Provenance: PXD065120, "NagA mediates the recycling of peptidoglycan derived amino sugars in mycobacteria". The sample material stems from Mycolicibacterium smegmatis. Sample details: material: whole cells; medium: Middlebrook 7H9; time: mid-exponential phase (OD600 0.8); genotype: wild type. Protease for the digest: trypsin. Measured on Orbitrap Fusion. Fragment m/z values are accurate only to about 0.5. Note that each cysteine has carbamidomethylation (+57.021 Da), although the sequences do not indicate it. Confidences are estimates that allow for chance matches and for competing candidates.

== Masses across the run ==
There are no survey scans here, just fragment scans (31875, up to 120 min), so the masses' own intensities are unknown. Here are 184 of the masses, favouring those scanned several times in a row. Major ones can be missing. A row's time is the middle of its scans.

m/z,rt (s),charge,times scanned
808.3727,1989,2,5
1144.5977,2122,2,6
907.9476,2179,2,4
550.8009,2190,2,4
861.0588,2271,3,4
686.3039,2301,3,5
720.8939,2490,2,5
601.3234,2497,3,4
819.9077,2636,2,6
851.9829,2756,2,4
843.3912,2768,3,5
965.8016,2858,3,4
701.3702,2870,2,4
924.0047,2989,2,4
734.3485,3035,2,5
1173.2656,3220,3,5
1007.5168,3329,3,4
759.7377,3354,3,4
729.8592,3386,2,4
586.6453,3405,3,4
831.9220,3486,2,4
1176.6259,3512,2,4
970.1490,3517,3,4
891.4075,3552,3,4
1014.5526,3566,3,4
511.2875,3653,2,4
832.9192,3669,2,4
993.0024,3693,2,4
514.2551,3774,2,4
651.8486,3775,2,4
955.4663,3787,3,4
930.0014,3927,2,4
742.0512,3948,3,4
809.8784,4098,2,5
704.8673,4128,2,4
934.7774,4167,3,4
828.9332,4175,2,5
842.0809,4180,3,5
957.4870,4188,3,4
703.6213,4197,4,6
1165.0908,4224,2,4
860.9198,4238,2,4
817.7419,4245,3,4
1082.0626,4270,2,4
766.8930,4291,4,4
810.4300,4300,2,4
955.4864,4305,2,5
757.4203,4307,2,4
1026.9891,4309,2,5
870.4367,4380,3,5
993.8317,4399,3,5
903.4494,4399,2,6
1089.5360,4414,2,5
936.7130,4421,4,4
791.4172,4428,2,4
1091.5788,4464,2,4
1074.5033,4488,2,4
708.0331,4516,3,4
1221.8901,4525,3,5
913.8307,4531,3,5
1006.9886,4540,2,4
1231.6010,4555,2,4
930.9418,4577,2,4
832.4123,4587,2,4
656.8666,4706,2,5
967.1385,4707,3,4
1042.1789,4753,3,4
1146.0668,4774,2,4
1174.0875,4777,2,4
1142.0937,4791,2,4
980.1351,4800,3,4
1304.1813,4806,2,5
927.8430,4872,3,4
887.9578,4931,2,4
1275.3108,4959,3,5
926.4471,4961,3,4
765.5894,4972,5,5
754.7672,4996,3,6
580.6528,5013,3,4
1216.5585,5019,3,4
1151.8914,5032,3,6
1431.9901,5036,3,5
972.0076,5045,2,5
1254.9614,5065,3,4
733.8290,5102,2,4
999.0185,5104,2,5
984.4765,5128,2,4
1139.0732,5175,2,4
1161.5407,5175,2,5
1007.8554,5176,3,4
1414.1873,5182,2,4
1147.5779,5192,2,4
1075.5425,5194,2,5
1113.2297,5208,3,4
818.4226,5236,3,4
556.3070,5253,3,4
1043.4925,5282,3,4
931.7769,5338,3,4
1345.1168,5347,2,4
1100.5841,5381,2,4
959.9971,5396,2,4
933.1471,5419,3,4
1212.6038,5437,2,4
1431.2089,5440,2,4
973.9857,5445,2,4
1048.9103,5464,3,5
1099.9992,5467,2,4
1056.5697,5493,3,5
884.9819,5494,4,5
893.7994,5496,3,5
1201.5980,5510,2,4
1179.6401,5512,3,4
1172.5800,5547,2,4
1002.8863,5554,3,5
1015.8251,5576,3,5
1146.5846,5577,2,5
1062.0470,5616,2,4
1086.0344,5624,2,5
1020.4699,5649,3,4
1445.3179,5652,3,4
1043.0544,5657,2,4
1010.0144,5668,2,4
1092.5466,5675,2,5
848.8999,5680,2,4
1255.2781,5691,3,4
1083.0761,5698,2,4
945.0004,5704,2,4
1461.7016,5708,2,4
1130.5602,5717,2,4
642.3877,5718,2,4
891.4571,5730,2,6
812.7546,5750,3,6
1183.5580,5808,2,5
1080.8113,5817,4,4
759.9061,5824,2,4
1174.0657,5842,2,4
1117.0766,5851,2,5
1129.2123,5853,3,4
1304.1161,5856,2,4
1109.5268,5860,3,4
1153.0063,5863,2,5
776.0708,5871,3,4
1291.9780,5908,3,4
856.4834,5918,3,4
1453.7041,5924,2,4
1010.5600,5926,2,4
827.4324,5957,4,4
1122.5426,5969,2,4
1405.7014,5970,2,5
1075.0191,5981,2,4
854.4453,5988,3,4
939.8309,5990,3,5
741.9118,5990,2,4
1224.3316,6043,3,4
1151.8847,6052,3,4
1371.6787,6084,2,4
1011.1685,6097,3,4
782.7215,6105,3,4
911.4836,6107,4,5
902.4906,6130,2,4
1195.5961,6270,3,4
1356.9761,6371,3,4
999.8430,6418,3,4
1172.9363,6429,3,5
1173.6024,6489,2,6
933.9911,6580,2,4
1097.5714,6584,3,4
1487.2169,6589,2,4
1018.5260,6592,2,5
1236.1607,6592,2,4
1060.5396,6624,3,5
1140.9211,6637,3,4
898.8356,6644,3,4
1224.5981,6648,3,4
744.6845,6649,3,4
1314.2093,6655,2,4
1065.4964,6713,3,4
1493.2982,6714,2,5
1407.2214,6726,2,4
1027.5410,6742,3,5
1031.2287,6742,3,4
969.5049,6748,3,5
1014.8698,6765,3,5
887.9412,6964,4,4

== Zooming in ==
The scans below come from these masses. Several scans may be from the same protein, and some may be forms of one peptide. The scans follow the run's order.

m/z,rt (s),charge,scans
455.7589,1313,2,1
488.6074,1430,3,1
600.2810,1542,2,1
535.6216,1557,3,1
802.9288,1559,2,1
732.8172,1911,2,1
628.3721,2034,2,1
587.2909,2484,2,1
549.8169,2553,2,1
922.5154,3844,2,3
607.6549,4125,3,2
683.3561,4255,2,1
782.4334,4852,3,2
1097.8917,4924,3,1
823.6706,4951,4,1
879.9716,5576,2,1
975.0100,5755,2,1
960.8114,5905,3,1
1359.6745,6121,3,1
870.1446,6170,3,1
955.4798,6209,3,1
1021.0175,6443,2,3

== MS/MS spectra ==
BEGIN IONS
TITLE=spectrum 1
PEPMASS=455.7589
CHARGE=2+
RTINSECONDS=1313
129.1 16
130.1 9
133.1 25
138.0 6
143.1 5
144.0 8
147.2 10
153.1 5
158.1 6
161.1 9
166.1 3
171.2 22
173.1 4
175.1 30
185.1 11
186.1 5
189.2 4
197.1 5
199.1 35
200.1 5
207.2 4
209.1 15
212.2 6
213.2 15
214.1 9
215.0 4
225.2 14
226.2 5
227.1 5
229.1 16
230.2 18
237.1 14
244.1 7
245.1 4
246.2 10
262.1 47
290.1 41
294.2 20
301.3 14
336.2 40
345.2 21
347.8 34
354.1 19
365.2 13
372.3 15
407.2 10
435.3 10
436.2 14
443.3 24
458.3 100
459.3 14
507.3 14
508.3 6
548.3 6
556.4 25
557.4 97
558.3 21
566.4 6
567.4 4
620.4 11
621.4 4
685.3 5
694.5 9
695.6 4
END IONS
Leading candidate: ESHVLVAR (near certain)
What each peak is: 175.1 [y1] | 246.2 [y2] | 345.2 [y3] | 458.3 [y4] | 557.4 [y5] | 694.5 [y6] | 347.8 [y6 2+] | 354.1 [b3] | 566.4 [b5] | 158.1 [y1-NH3] | 229.1 [y2-NH3] | 199.1 [b2-H2O] | 336.2 [b3-H2O] | 435.3 [b4-H2O] | 548.3 [b5-H2O] | 189.2 [a2] | 459.3 [y4 M+1] | 558.3 [y5 M+1] | 695.6 [y6 M+1]

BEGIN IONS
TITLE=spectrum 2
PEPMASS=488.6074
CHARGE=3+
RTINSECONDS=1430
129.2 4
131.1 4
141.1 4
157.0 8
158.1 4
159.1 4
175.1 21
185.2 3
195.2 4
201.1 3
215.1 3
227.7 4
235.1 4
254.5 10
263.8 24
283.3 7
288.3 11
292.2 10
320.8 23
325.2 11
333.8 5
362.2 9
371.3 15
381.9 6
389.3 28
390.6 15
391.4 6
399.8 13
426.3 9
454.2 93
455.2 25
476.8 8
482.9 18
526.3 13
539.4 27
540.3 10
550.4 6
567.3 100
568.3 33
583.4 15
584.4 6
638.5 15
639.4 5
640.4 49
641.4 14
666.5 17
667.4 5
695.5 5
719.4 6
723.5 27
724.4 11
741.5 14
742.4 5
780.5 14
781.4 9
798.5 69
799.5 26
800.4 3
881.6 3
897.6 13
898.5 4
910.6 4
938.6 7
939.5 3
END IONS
Leading candidate: RPAEIVGTGGHTIR (near certain)
What each peak is: 175.1 [y1] | 288.3 [y2] | 389.3 [y3] | 195.2 [y3 2+] | 526.3 [y4] | 263.8 [y4 2+] | 583.4 [y5] | 292.2 [y5 2+] | 640.4 [y6] | 320.8 [y6 2+] | 741.5 [y7] | 798.5 [y8] | 399.8 [y8 2+] | 897.6 [y9] | 325.2 [b3] | 454.2 [b4] | 227.7 [b4 2+] | 567.3 [b5] | 666.5 [b6] | 333.8 [b6 2+] | 723.5 [b7] | 881.6 [b9] | 938.6 [b10] | 780.5 [y8-H2O] | 550.4 [b5-NH3] | 129.2 [a1] | 426.3 [a4] | 539.4 [a5] | 638.5 [a6] | 362.2 [b7 2+ or y7-H2O 2+] | 371.3 [y7 2+ or y3-H2O] | 482.9 [prec-H2O 3+] | 455.2 [b4 M+1] | 568.3 [b5 M+1] | 584.4 [y5 M+1] | 641.4 [y6 M+1] | 667.4 [b6 M+1] | 724.4 [b7 M+1] | 742.4 [y7 M+1] | 799.5 [y8 M+1] | 898.5 [y9 M+1] | 939.5 [b10 M+1]

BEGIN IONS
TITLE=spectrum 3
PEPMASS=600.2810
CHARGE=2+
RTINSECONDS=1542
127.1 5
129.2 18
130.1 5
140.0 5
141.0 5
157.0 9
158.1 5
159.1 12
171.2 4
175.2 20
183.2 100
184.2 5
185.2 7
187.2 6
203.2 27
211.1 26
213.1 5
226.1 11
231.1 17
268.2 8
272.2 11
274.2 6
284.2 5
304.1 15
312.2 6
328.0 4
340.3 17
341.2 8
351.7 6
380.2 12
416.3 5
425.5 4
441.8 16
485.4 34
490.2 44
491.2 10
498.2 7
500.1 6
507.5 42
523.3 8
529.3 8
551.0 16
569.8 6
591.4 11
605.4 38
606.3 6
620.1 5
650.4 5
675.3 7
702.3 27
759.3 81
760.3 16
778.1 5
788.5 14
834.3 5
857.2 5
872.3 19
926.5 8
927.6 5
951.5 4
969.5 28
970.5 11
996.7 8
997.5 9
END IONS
Leading candidate: TEPIGPN(deam)GEER (near certain)
What each peak is: 175.2 [y1] | 304.1 [y2] | 490.2 [y4] | 605.4 [y5] | 702.3 [y6] | 351.7 [y6 2+] | 759.3 [y7] | 380.2 [y7 2+] | 872.3 [y8] | 969.5 [y9] | 485.4 [y9 2+] | 231.1 [b2] | 328.0 [b3] | 498.2 [b5] | 157.0 [y1-H2O] | 951.5 [y9-H2O] | 213.1 [b2-H2O] | 203.2 [a2] | 591.4 [prec-H2O 2+] | 491.2 [y4 M+1] | 606.3 [y5 M+1] | 760.3 [y7 M+1] | 970.5 [y9 M+1]

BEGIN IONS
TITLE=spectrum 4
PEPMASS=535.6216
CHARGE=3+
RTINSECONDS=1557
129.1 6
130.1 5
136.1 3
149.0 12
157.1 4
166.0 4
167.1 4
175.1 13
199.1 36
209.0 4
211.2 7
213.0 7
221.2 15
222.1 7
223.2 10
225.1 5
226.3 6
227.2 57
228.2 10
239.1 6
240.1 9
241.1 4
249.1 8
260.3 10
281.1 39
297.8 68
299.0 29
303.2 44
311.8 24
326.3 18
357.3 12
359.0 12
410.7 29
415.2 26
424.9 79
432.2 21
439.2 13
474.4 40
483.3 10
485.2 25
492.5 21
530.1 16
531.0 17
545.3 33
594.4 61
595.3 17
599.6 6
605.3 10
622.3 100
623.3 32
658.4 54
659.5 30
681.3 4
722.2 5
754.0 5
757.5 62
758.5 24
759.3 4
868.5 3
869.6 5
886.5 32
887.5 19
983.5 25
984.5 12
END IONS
Leading candidate: AREQHPEVLIEQR (near certain)
What each peak is: 175.1 [y1] | 303.2 [y2] | 432.2 [y3] | 545.3 [y4] | 658.4 [y5] | 757.5 [y6] | 886.5 [y7] | 983.5 [y8] | 492.5 [y8 2+] | 357.3 [b3] | 485.2 [b4] | 622.3 [b5] | 311.8 [b5 2+] | 424.9 [b7 2+] | 474.4 [b8 2+] | 531.0 [b9 2+] | 157.1 [y1-H2O] | 868.5 [y7-H2O] | 869.6 [y7-NH3] | 483.3 [y8-H2O 2+] | 211.2 [b2-NH3] | 605.3 [b5-NH3] | 594.4 [a5] | 623.3 [b5 M+1] | 659.5 [y5 M+1] | 758.5 [y6 M+1] | 887.5 [y7 M+1] | 984.5 [y8 M+1]

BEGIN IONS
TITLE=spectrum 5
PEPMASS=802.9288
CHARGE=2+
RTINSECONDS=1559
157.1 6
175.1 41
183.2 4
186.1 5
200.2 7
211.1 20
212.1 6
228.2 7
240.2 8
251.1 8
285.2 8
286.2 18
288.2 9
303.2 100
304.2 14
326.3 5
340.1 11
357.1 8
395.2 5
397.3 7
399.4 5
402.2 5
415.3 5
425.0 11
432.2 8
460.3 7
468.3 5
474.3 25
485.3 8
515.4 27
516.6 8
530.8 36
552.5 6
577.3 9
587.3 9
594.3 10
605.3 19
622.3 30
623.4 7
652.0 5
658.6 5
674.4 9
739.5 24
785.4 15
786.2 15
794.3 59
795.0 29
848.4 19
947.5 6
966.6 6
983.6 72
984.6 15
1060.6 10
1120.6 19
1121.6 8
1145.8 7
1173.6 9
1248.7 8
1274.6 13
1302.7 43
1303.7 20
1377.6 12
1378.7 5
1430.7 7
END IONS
The same neutral mass as scan 4, at another charge and at about the same time. Recurring here: that scan's b5, b7 2+, b8 2+, b9 2+, y1, y2, y3 and y8.
Leading candidate: AREQHPEVLIEQR (near certain)
What each peak is: 175.1 [y1] | 303.2 [y2] | 432.2 [y3] | 983.6 [y8] | 1120.6 [y9] | 1248.7 [y10] | 1377.6 [y11] | 228.2 [b2] | 357.1 [b3] | 485.3 [b4] | 622.3 [b5] | 848.4 [b7] | 425.0 [b7 2+] | 947.5 [b8] | 474.3 [b8 2+] | 1060.6 [b9] | 530.8 [b9 2+] | 1173.6 [b10] | 587.3 [b10 2+] | 1302.7 [b11] | 652.0 [b11 2+] | 1430.7 [b12] | 157.1 [y1-H2O] | 285.2 [y2-H2O] | 286.2 [y2-NH3] | 415.3 [y3-NH3] | 739.5 [y6-H2O] | 966.6 [y8-NH3] | 211.1 [b2-NH3] | 340.1 [b3-NH3] | 468.3 [b4-NH3] | 605.3 [b5-NH3] | 200.2 [a2] | 594.3 [a5] | 794.3 [prec-H2O 2+] | 623.4 [b5 M+1] | 984.6 [y8 M+1] | 1121.6 [y9 M+1] | 1303.7 [b11 M+1] | 1378.7 [y11 M+1]

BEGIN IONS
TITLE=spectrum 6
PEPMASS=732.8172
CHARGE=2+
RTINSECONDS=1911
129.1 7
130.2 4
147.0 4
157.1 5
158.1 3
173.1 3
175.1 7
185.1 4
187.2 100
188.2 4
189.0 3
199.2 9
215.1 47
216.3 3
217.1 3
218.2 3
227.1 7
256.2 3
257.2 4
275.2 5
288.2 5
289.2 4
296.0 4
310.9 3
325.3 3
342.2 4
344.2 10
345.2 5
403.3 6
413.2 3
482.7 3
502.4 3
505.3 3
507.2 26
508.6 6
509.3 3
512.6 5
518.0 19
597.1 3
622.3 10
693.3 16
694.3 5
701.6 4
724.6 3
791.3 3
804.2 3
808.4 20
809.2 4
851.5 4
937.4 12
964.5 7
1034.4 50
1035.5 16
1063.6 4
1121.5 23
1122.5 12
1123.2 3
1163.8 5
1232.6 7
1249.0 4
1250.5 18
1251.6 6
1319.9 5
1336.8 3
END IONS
Leading candidate: TLESPEDADSMNR (near certain)
What each peak is: 175.1 [y1] | 507.2 [y4] | 622.3 [y5] | 693.3 [y6] | 808.4 [y7] | 937.4 [y8] | 1034.4 [y9] | 518.0 [y9 2+] | 1121.5 [y10] | 1250.5 [y11] | 215.1 [b2] | 344.2 [b3] | 157.1 [y1-H2O] | 791.3 [y7-NH3] | 413.2 [b4-H2O] | 187.2 [a2] | 694.3 [y6 M+1] | 809.2 [y7 M+1] | 1035.5 [y9 M+1] | 1122.5 [y10 M+1] | 1251.6 [y11 M+1]

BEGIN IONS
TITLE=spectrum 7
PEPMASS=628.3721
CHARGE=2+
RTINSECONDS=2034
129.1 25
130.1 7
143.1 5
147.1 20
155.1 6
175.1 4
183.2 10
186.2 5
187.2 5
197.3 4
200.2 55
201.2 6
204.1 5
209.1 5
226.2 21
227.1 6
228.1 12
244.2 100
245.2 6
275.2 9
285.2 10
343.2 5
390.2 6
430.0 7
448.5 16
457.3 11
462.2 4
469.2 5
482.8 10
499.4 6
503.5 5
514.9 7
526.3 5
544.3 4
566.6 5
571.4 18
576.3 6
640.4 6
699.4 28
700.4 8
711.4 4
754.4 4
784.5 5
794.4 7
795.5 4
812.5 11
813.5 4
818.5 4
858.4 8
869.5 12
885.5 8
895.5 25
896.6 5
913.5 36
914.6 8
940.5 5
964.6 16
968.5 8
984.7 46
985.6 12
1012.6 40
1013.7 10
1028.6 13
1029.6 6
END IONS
Leading candidate: RIVSDAGITVPK (near certain)
What each peak is: 147.1 [y1] | 244.2 [y2] | 571.4 [b5] | 699.4 [b7] | 812.5 [b8] | 913.5 [b9] | 457.3 [b9 2+] | 1012.6 [b10] | 226.2 [y2-H2O] | 869.5 [y9-H2O] | 968.5 [y10-H2O] | 794.4 [b8-H2O] | 895.5 [b9-H2O] | 784.5 [a8] | 885.5 [a9] | 129.1 [a1 or y1-H2O] | 700.4 [b7 M+1] | 813.5 [b8 M+1] | 914.6 [b9 M+1] | 1013.7 [b10 M+1]

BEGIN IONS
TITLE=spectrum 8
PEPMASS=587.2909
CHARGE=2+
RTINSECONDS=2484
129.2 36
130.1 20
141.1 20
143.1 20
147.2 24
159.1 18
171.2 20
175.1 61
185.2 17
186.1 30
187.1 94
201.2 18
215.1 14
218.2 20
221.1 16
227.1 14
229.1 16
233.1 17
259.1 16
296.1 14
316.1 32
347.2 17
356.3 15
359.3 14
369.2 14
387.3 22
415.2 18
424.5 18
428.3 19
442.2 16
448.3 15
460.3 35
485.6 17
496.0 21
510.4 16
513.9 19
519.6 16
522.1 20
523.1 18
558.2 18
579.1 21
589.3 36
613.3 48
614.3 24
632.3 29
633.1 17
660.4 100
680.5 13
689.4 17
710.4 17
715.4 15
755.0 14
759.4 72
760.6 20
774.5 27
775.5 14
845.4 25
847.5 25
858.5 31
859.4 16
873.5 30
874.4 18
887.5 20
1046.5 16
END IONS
Leading candidate: GEEVVAELGDR (near certain)
What each peak is: 175.1 [y1] | 347.2 [y3] | 460.3 [y4] | 589.3 [y5] | 660.4 [y6] | 759.4 [y7] | 858.5 [y8] | 187.1 [b2] | 316.1 [b3] | 415.2 [b4] | 442.2 [y4-H2O] | 159.1 [a2] | 760.6 [y7 M+1] | 859.4 [y8 M+1]

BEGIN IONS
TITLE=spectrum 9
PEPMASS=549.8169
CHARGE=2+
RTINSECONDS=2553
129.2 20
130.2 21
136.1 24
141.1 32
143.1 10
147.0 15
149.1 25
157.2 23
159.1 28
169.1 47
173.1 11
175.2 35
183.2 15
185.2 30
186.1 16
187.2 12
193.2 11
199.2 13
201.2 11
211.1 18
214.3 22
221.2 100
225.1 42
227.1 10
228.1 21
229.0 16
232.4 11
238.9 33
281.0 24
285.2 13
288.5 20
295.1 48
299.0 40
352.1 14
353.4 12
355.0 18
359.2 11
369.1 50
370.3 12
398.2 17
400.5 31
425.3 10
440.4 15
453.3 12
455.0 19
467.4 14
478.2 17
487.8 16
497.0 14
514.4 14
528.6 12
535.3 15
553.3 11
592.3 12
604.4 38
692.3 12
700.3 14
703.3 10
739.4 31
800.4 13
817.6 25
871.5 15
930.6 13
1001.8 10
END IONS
Leading candidate: unknown

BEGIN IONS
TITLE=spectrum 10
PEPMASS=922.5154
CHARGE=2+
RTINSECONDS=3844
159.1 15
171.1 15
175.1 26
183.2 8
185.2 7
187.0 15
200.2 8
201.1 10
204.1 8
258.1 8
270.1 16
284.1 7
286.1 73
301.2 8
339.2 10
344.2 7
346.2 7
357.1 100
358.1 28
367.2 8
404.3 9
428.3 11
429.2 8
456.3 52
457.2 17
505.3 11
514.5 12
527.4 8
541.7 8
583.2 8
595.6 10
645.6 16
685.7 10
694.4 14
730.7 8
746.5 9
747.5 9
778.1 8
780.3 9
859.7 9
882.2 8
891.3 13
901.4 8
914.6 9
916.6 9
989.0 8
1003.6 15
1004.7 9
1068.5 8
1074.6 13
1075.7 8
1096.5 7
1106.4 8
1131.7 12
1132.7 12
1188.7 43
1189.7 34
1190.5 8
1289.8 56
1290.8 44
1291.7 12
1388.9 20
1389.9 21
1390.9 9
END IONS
Leading candidate: DAVAVVTGGASGLGLATTKR (near certain)
What each peak is: 175.1 [y1] | 404.3 [y3] | 505.3 [y4] | 746.5 [y7] | 916.6 [y9] | 1003.6 [y10] | 1074.6 [y11] | 1131.7 [y12] | 1188.7 [y13] | 1289.8 [y14] | 645.6 [y14 2+] | 1388.9 [y15] | 780.3 [y17 2+] | 187.0 [b2] | 286.1 [b3] | 357.1 [b4] | 456.3 [b5] | 339.2 [b4-H2O] | 159.1 [a2] | 258.1 [a3] | 428.3 [a5] | 527.4 [a6] | 358.1 [b4 M+1] | 457.2 [b5 M+1] | 1004.7 [y10 M+1] | 1075.7 [y11 M+1] | 1189.7 [y13 M+1] | 1290.8 [y14 M+1] | 1389.9 [y15 M+1]

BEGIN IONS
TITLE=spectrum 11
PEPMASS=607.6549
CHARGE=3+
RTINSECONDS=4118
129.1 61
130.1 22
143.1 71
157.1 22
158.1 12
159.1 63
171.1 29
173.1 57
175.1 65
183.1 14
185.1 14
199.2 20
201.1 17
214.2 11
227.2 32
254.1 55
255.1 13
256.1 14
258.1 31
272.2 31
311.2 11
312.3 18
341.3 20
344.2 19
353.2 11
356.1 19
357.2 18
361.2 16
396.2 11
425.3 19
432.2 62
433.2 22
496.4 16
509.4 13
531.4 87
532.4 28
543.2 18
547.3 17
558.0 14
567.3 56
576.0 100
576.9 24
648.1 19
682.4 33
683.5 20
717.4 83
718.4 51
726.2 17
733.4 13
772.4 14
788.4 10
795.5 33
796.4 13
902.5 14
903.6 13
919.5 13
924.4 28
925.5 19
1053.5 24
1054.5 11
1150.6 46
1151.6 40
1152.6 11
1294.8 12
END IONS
Leading candidate: GITVGVGSPEELDAALHR (near certain)
What each peak is: 175.1 [y1] | 312.3 [y2] | 425.3 [y3] | 567.3 [y5] | 682.4 [y6] | 795.5 [y7] | 924.4 [y8] | 1053.5 [y9] | 1150.6 [y10] | 576.0 [y10 2+] | 648.1 [y12 2+] | 432.2 [y12 3+] | 726.2 [y14 2+] | 171.1 [b2] | 272.2 [b3] | 254.1 [b3-H2O] | 353.2 [b4-H2O] | 509.4 [b6-H2O] | 143.1 [a2] | 157.1 [y1-H2O or y2 2+] | 796.4 [y7 M+1] | 925.5 [y8 M+1] | 1054.5 [y9 M+1] | 1151.6 [y10 M+1]

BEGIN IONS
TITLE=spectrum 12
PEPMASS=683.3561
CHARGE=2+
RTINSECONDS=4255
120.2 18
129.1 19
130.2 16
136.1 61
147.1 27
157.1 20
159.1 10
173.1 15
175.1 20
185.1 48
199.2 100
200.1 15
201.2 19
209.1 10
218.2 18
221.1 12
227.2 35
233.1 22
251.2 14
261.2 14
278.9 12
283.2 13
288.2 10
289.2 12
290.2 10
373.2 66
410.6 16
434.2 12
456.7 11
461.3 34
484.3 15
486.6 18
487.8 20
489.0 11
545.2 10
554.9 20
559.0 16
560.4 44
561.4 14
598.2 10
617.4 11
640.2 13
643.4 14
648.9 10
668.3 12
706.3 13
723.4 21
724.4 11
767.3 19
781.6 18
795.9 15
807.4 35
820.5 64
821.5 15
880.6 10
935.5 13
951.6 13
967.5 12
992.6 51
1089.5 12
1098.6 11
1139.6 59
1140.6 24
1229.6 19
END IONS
Leading candidate: LIFGQTFADPEK (near certain)
What each peak is: 147.1 [y1] | 373.2 [y3] | 706.3 [y6] | 807.4 [y7] | 935.5 [y8] | 992.6 [y9] | 1139.6 [y10] | 227.2 [b2] | 129.1 [y1-H2O] | 209.1 [b2-H2O] | 643.4 [b6-NH3] | 199.2 [a2] | 120.2 [Imm-F] | 1140.6 [y10 M+1]

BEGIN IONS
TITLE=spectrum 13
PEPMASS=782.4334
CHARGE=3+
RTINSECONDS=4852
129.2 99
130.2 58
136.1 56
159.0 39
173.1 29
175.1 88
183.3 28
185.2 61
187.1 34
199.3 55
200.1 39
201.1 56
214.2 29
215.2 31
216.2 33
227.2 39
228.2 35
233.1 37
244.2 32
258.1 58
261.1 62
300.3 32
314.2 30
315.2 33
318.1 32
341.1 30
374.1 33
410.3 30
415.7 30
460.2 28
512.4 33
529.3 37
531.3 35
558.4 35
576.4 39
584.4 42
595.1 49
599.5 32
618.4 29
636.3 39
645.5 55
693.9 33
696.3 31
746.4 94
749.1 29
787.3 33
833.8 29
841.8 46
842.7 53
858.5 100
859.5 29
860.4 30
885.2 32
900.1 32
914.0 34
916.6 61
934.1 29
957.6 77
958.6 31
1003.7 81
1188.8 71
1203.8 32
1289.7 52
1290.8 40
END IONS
Compared with scan 10, this peptide measures about 501.26 Da heavier. Shared peaks include scan 10's y1, y7, y9, y10, y13, y14 and y14 2+. Moved by the same mass: that scan's b4 to 858.5 (b8 here), b5 to 957.6 (b9 here).
Leading candidate: MEIKDAVAVVTGGASGLGLATTKR (near certain)
What each peak is: 175.1 [y1] | 576.4 [y5] | 746.4 [y7] | 916.6 [y9] | 1003.7 [y10] | 1188.8 [y13] | 595.1 [y13 2+] | 1289.7 [y14] | 645.5 [y14 2+] | 261.1 [b2] | 858.5 [b8] | 957.6 [b9] | 636.3 [b13 2+] | 233.1 [a2] | 374.1 [b3 or y7 2+] | 958.6 [b9 M+1] | 1290.8 [y14 M+1]

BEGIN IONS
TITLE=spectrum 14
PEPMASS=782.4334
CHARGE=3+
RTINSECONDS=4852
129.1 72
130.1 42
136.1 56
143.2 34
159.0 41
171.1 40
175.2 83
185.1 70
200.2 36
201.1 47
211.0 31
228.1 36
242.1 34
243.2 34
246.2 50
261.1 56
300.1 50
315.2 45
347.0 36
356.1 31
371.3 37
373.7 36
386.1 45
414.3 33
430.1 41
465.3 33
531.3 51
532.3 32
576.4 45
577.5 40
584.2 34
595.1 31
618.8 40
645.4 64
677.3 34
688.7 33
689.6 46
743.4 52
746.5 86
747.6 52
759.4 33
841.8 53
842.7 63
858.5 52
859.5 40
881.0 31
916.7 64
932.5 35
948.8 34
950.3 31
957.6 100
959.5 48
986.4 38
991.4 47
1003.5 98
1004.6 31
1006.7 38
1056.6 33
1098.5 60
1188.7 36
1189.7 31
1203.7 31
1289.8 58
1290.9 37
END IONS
Same precursor as scan 13 and at about the same time. Shared peaks include scan 13's y1, y5, y7, y9, y13, y13 2+, y14 and y14 2+.
Leading candidate: MEIKDAVAVVTGGASGLGLATTKR (near certain)
What each peak is: 175.2 [y1] | 576.4 [y5] | 689.6 [y6] | 746.5 [y7] | 916.7 [y9] | 1188.7 [y13] | 595.1 [y13 2+] | 1289.8 [y14] | 645.4 [y14 2+] | 261.1 [b2] | 858.5 [b8] | 957.6 [b9] | 1056.6 [b10] | 747.6 [y7 M+1] | 1189.7 [y13 M+1] | 1290.9 [y14 M+1]

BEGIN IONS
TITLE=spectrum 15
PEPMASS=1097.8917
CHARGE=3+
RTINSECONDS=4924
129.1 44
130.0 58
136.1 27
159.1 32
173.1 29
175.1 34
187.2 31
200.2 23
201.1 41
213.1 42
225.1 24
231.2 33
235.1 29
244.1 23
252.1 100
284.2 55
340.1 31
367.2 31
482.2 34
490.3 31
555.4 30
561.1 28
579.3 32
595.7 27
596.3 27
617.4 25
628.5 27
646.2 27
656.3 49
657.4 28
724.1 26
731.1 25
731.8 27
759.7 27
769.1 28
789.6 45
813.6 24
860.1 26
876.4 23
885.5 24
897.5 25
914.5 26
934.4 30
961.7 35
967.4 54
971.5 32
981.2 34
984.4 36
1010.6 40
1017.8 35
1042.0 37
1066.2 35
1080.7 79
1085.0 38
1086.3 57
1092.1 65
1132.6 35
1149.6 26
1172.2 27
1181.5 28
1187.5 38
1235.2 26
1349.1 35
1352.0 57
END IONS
Leading candidate: NHTENPAVIYLVAVRDDDGSIVGTVTGVDHK (very likely)
What each peak is: 284.2 [y2] | 200.2 [y3 2+] | 555.4 [y5] | 656.3 [y6] | 1349.1 [y26 2+] | 252.1 [b2] | 482.2 [b4] | 596.3 [b5] | 897.5 [b16 2+] | 129.1 [y1-H2O] | 1149.6 [y22-H2O 2+] | 235.1 [b2-NH3] | 1181.5 [b22-NH3 2+ or b22-H2O 2+] | 1092.1 [prec-H2O 3+] | 136.1 [Imm-Y] | 657.4 [y6 M+1]

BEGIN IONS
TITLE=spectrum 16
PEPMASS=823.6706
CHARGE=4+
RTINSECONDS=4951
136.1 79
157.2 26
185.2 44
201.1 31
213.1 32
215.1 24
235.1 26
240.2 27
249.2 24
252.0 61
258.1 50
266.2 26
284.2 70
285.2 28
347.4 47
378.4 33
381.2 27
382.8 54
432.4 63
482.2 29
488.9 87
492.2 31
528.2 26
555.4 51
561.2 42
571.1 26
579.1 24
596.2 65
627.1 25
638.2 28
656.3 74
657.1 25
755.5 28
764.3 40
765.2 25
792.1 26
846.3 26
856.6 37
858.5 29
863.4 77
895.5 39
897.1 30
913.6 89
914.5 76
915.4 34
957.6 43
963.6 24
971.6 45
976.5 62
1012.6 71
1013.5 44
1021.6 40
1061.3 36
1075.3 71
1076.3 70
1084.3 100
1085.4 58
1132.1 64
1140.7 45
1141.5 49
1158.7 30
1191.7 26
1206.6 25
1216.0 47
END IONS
The same neutral mass as scan 15, in a different charge state and at about the same time. Shared peaks include scan 15's b2, b4, b5, b16 2+, y2, y5 and y6.
Leading candidate: NHTENPAVIYLVAVRDDDGSIVGTVTGVDHK (near certain)
What each peak is: 284.2 [y2] | 555.4 [y5] | 656.3 [y6] | 755.5 [y7] | 856.6 [y8] | 913.6 [y9] | 1012.6 [y10] | 1158.7 [y22 2+] | 252.0 [b2] | 482.2 [b4] | 596.2 [b5] | 347.4 [b6 2+] | 764.3 [b7] | 382.8 [b7 2+] | 863.4 [b8] | 432.4 [b8 2+] | 976.5 [b9] | 488.9 [b9 2+] | 627.1 [b11 2+] | 897.1 [b16 2+] | 1084.3 [b20 2+] | 1140.7 [b21 2+] | 266.2 [y2-H2O] | 381.2 [y3-H2O] | 235.1 [b2-NH3] | 136.1 [Imm-Y] | 765.2 [b7 M+1] | 1013.5 [y10 M+1]

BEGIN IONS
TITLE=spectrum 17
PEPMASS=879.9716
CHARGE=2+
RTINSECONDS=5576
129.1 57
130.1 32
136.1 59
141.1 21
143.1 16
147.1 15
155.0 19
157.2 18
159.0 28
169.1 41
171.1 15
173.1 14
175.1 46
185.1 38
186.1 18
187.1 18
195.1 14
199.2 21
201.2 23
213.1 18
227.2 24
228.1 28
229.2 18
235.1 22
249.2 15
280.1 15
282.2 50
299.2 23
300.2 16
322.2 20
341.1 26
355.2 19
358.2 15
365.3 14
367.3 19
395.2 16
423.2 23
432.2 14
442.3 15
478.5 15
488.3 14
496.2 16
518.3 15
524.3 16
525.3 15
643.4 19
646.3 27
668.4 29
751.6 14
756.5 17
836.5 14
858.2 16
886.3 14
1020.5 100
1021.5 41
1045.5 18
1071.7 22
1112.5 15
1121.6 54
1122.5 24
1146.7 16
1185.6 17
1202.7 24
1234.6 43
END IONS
Leading candidate: DKPALLTPGMWVQFR (near certain)
What each peak is: 175.1 [y1] | 322.2 [y2] | 1020.5 [y8] | 1121.6 [y9] | 1234.6 [y10] | 341.1 [b3] | 525.3 [b5] | 836.5 [b8] | 432.2 [y3-H2O] | 227.2 [b2-NH3] | 395.2 [b4-NH3] | 159.0 [Imm-W] | 1021.5 [y8 M+1] | 1122.5 [y9 M+1]

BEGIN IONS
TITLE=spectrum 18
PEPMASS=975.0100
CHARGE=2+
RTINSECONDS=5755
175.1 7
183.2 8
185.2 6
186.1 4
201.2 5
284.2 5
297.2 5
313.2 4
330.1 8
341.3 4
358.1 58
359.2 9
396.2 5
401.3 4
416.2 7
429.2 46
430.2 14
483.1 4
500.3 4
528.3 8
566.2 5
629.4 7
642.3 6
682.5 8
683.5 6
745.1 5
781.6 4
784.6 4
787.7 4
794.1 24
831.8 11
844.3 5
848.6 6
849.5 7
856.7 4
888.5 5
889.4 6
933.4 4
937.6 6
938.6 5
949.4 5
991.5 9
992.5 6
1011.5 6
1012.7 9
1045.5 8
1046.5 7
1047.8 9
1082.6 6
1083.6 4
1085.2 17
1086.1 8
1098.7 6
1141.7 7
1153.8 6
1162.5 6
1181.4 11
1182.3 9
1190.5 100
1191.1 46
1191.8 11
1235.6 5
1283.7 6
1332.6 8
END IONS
Leading candidate: TSVPAGAVALAGEFSGVYPR (very likely)
What each peak is: 175.1 [y1] | 1011.5 [y9] | 1082.6 [y10] | 831.8 [y17 2+] | 566.2 [b7-H2O] | 849.5 [b10-H2O] | 1083.6 [y10 M+1]

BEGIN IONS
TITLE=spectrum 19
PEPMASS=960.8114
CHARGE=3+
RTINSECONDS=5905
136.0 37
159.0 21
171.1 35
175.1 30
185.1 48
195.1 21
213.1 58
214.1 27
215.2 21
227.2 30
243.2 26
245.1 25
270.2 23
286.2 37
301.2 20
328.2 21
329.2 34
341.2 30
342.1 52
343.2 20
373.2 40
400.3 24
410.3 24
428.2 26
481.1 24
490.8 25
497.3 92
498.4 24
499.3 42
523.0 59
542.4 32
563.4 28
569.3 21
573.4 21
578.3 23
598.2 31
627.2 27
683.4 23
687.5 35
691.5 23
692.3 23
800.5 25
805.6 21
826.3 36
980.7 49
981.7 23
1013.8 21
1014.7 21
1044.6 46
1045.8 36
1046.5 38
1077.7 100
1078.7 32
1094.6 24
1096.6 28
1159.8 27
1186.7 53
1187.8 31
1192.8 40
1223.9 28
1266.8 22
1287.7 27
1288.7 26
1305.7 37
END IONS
Leading candidate: LGDPDEYGALAQHIIENPM(ox)LNGEVIR (near certain)
What each peak is: 175.1 [y1] | 573.4 [y5] | 687.5 [y6] | 800.5 [y7] | 1044.6 [y9] | 523.0 [y9 2+] | 1287.7 [y11] | 826.3 [y14 2+] | 1046.5 [y19 2+] | 171.1 [b2] | 286.2 [b3] | 627.2 [b6] | 270.2 [y2-H2O] | 136.0 [Imm-Y] | 1288.7 [y11 M+1]

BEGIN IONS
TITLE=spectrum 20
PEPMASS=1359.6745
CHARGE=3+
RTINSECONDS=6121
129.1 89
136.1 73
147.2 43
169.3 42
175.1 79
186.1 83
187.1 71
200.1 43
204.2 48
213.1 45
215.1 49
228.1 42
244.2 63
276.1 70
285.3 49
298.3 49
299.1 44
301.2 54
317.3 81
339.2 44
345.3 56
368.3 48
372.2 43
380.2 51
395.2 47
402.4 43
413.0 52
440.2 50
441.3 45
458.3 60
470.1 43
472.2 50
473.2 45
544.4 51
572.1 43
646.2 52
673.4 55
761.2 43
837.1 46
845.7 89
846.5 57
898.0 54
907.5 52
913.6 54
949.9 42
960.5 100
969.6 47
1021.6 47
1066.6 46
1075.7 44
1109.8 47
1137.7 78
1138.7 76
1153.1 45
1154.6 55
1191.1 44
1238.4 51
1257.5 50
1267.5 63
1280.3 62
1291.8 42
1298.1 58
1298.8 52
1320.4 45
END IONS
Leading candidate: GAIESMTRAMAADLVSEGITVNAVNPGTVDTPFMAELAAR (long shot)
What each peak is: 175.1 [y1] | 317.3 [y3] | 129.1 [b2] | 458.3 [b5] | 1109.8 [b22 2+] | 228.1 [y2-H2O]

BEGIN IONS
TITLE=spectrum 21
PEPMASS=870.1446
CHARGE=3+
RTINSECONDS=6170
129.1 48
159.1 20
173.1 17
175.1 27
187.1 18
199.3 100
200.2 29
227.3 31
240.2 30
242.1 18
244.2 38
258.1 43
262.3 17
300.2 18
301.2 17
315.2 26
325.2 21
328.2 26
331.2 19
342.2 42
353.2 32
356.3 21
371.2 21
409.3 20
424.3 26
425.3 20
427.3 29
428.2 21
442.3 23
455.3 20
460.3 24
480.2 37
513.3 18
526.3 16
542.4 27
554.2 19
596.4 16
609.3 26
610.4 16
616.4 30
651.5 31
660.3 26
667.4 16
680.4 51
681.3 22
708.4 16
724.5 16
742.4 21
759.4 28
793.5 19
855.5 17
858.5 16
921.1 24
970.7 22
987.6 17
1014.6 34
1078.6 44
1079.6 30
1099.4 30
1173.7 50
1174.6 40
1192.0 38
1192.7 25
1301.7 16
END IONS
Compared with scan 8, this peptide measures about 1434.84 Da heavier. Recurring here: scan 8's y1, y4, y6, y7 and y8.
Leading candidate: LLDAGAQVVVIDLKGEEVVAELGDR (near certain)
What each peak is: 175.1 [y1] | 460.3 [y4] | 660.3 [y6] | 759.4 [y7] | 858.5 [y8] | 987.6 [y9] | 1173.7 [y11] | 1301.7 [y12] | 651.5 [y12 2+] | 921.1 [y17 2+] | 970.7 [y18 2+] | 1192.0 [y23 2+] | 227.3 [b2] | 342.2 [b3] | 742.4 [y7-NH3] | 199.3 [a2] | 513.3 [a6] | 442.3 [y4-H2O or a5] | 1174.6 [y11 M+1]

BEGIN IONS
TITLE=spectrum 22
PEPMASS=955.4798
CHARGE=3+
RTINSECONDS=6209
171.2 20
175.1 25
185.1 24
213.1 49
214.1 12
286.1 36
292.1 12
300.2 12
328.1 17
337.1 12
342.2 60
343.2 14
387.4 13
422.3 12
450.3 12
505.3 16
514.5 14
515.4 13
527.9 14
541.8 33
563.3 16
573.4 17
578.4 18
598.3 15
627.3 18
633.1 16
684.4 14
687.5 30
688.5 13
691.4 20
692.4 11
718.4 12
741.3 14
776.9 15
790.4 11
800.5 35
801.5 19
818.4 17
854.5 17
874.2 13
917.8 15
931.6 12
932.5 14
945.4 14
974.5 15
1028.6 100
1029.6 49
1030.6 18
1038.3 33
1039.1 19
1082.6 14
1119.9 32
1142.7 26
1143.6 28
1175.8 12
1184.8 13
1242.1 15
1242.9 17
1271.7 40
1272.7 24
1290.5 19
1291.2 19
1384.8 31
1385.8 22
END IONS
Against scan 19, this peptide measures about 15.99 Da lighter. Shared peaks include that scan's b2, b3, b6, y1, y5, y6 and y7. Moved by the same mass, divided by the ion's charge: scan 19's y9 to 1028.6, y11 to 1271.7, y14 2+ to 818.4, y19 2+ to 1038.3.
Leading candidate: LGDPDEYGALAQHIIENPMLNGEVIR (near certain)
What each peak is: 175.1 [y1] | 387.4 [y3] | 573.4 [y5] | 687.5 [y6] | 800.5 [y7] | 931.6 [y8] | 1028.6 [y9] | 1142.7 [y10] | 1271.7 [y11] | 1384.8 [y12] | 818.4 [y14 2+] | 974.5 [y17 2+] | 1038.3 [y19 2+] | 1119.9 [y20 2+] | 1242.1 [y22 2+] | 1290.5 [y23 2+] | 171.2 [b2] | 286.1 [b3] | 627.3 [b6] | 790.4 [b7] | 684.4 [b13 2+] | 917.8 [y16 2+ or y25 3+] | 688.5 [y6 M+1] | 801.5 [y7 M+1] | 1029.6 [y9 M+1] | 1272.7 [y11 M+1] | 1385.8 [y12 M+1]

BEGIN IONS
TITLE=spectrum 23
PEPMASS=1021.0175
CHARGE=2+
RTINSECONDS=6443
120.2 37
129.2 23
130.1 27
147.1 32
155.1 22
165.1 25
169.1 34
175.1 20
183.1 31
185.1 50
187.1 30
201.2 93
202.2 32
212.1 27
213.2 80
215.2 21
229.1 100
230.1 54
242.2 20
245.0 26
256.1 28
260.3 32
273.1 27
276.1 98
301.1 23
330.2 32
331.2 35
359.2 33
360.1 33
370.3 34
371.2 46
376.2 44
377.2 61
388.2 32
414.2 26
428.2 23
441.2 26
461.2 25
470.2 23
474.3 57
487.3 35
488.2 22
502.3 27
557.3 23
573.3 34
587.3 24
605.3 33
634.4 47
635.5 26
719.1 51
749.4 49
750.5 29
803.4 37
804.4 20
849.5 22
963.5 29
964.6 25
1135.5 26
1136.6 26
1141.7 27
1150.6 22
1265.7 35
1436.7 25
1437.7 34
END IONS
Leading candidate: DLFQTPGFGDTIDFVQIK (near certain)
What each peak is: 147.1 [y1] | 260.3 [y2] | 388.2 [y3] | 487.3 [y4] | 634.4 [y5] | 749.4 [y6] | 1135.5 [y10] | 1436.7 [y13] | 719.1 [y13 2+] | 229.1 [b2] | 376.2 [b3] | 605.3 [b5] | 129.2 [y1-H2O] | 130.1 [y1-NH3] | 242.2 [y2-H2O] | 370.3 [y3-H2O] | 470.2 [y4-NH3] | 212.1 [b2-NH3] | 587.3 [b5-H2O] | 201.2 [a2] | 963.5 [b9 or y8] | 120.2 [Imm-F] | 635.5 [y5 M+1] | 750.5 [y6 M+1]

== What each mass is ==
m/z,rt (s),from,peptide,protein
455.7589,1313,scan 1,ESHVLVAR,"Acetyltransferase, GNAT family (I7G8V0)"
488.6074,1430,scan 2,RPAEIVGTGGHTIR,"Acetyltransferase, GNAT family (I7G8V0)"
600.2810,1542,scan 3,TEPIGPN(deam)GEER,Short-chain dehydrogenase/reductase SDR (I7FRR6)
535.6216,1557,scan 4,AREQHPEVLIEQR,"Acetyltransferase, GNAT family (I7G8V0)"
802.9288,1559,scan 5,AREQHPEVLIEQR,"Acetyltransferase, GNAT family (I7G8V0)"
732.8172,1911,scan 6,TLESPEDADSMNR,"Acetyltransferase, GNAT family (I7G8V0)"
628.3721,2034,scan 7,RIVSDAGITVPK,"Acetyltransferase, GNAT family (I7G8V0)"
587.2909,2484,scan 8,GEEVVAELGDR,Short-chain dehydrogenase/reductase SDR (I7FRR6)
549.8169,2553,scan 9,unlabelled,-
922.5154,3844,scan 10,DAVAVVTGGASGLGLATTKR,Short-chain dehydrogenase/reductase SDR (I7FRR6)
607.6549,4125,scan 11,GITVGVGSPEELDAALHR,"Acetyltransferase, GNAT family (I7G8V0)"
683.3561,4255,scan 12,LIFGQTFADPEK,"Acetyltransferase, GNAT family (I7G8V0)"
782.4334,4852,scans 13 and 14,MEIKDAVAVVTGGASGLGLATTKR,Short-chain dehydrogenase/reductase SDR (I7FRR6)
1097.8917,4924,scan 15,NHTENPAVIYLVAVRDDDGSIVGTVTGVDHK,"Acetyltransferase, GNAT family (I7G8V0)"
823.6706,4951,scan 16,NHTENPAVIYLVAVRDDDGSIVGTVTGVDHK,"Acetyltransferase, GNAT family (I7G8V0)"
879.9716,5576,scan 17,DKPALLTPGMWVQFR,Allophanate hydrolase subunit 1 (I7G1U4)
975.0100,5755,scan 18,TSVPAGAVALAGEFSGVYPR,Allophanate hydrolase subunit 1 (I7G1U4)
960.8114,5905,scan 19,LGDPDEYGALAQHIIENPM(ox)LNGEVIR,Short-chain dehydrogenase/reductase SDR (I7FRR6)
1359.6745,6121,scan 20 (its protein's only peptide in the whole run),GAIESMTRAMAADLVSEGITVNAVNPGTVDTPFMAELAAR (only a guess),"Short-chain dehydrogenase/reductase SDR (I7FJM5), if the peptide is right (rests on one peptide)"
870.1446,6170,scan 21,LLDAGAQVVVIDLKGEEVVAELGDR,Short-chain dehydrogenase/reductase SDR (I7FRR6)
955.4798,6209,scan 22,LGDPDEYGALAQHIIENPMLNGEVIR,Short-chain dehydrogenase/reductase SDR (I7FRR6)
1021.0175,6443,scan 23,DLFQTPGFGDTIDFVQIK,Glutathione S-transferase (A0R440)

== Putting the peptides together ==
- Scans 1, 2, 4, 5, 6, 7, 11, 12, 15 and 16: 8 peptides of Acetyltransferase, GNAT family (MSMEI_2531, I7G8V0). These scans cover residues 73-84, 105-112, 145-157, 175-205, 363-374, 406-436 and 458-471 of its 621 residues.
- Scans 3, 8, 10, 13, 14, 19, 21 and 22: 6 peptides of Short-chain dehydrogenase/reductase SDR (MSMEI_5049, I7FRR6). These scans cover residues 1-49, 128-138 and 218-243 of its 253 residues.
- Scans 17 and 18: 2 peptides of Allophanate hydrolase subunit 1 (MSMEI_0425, I7G1U4). These scans cover residues 152-171 and 193-207 of its 210 residues.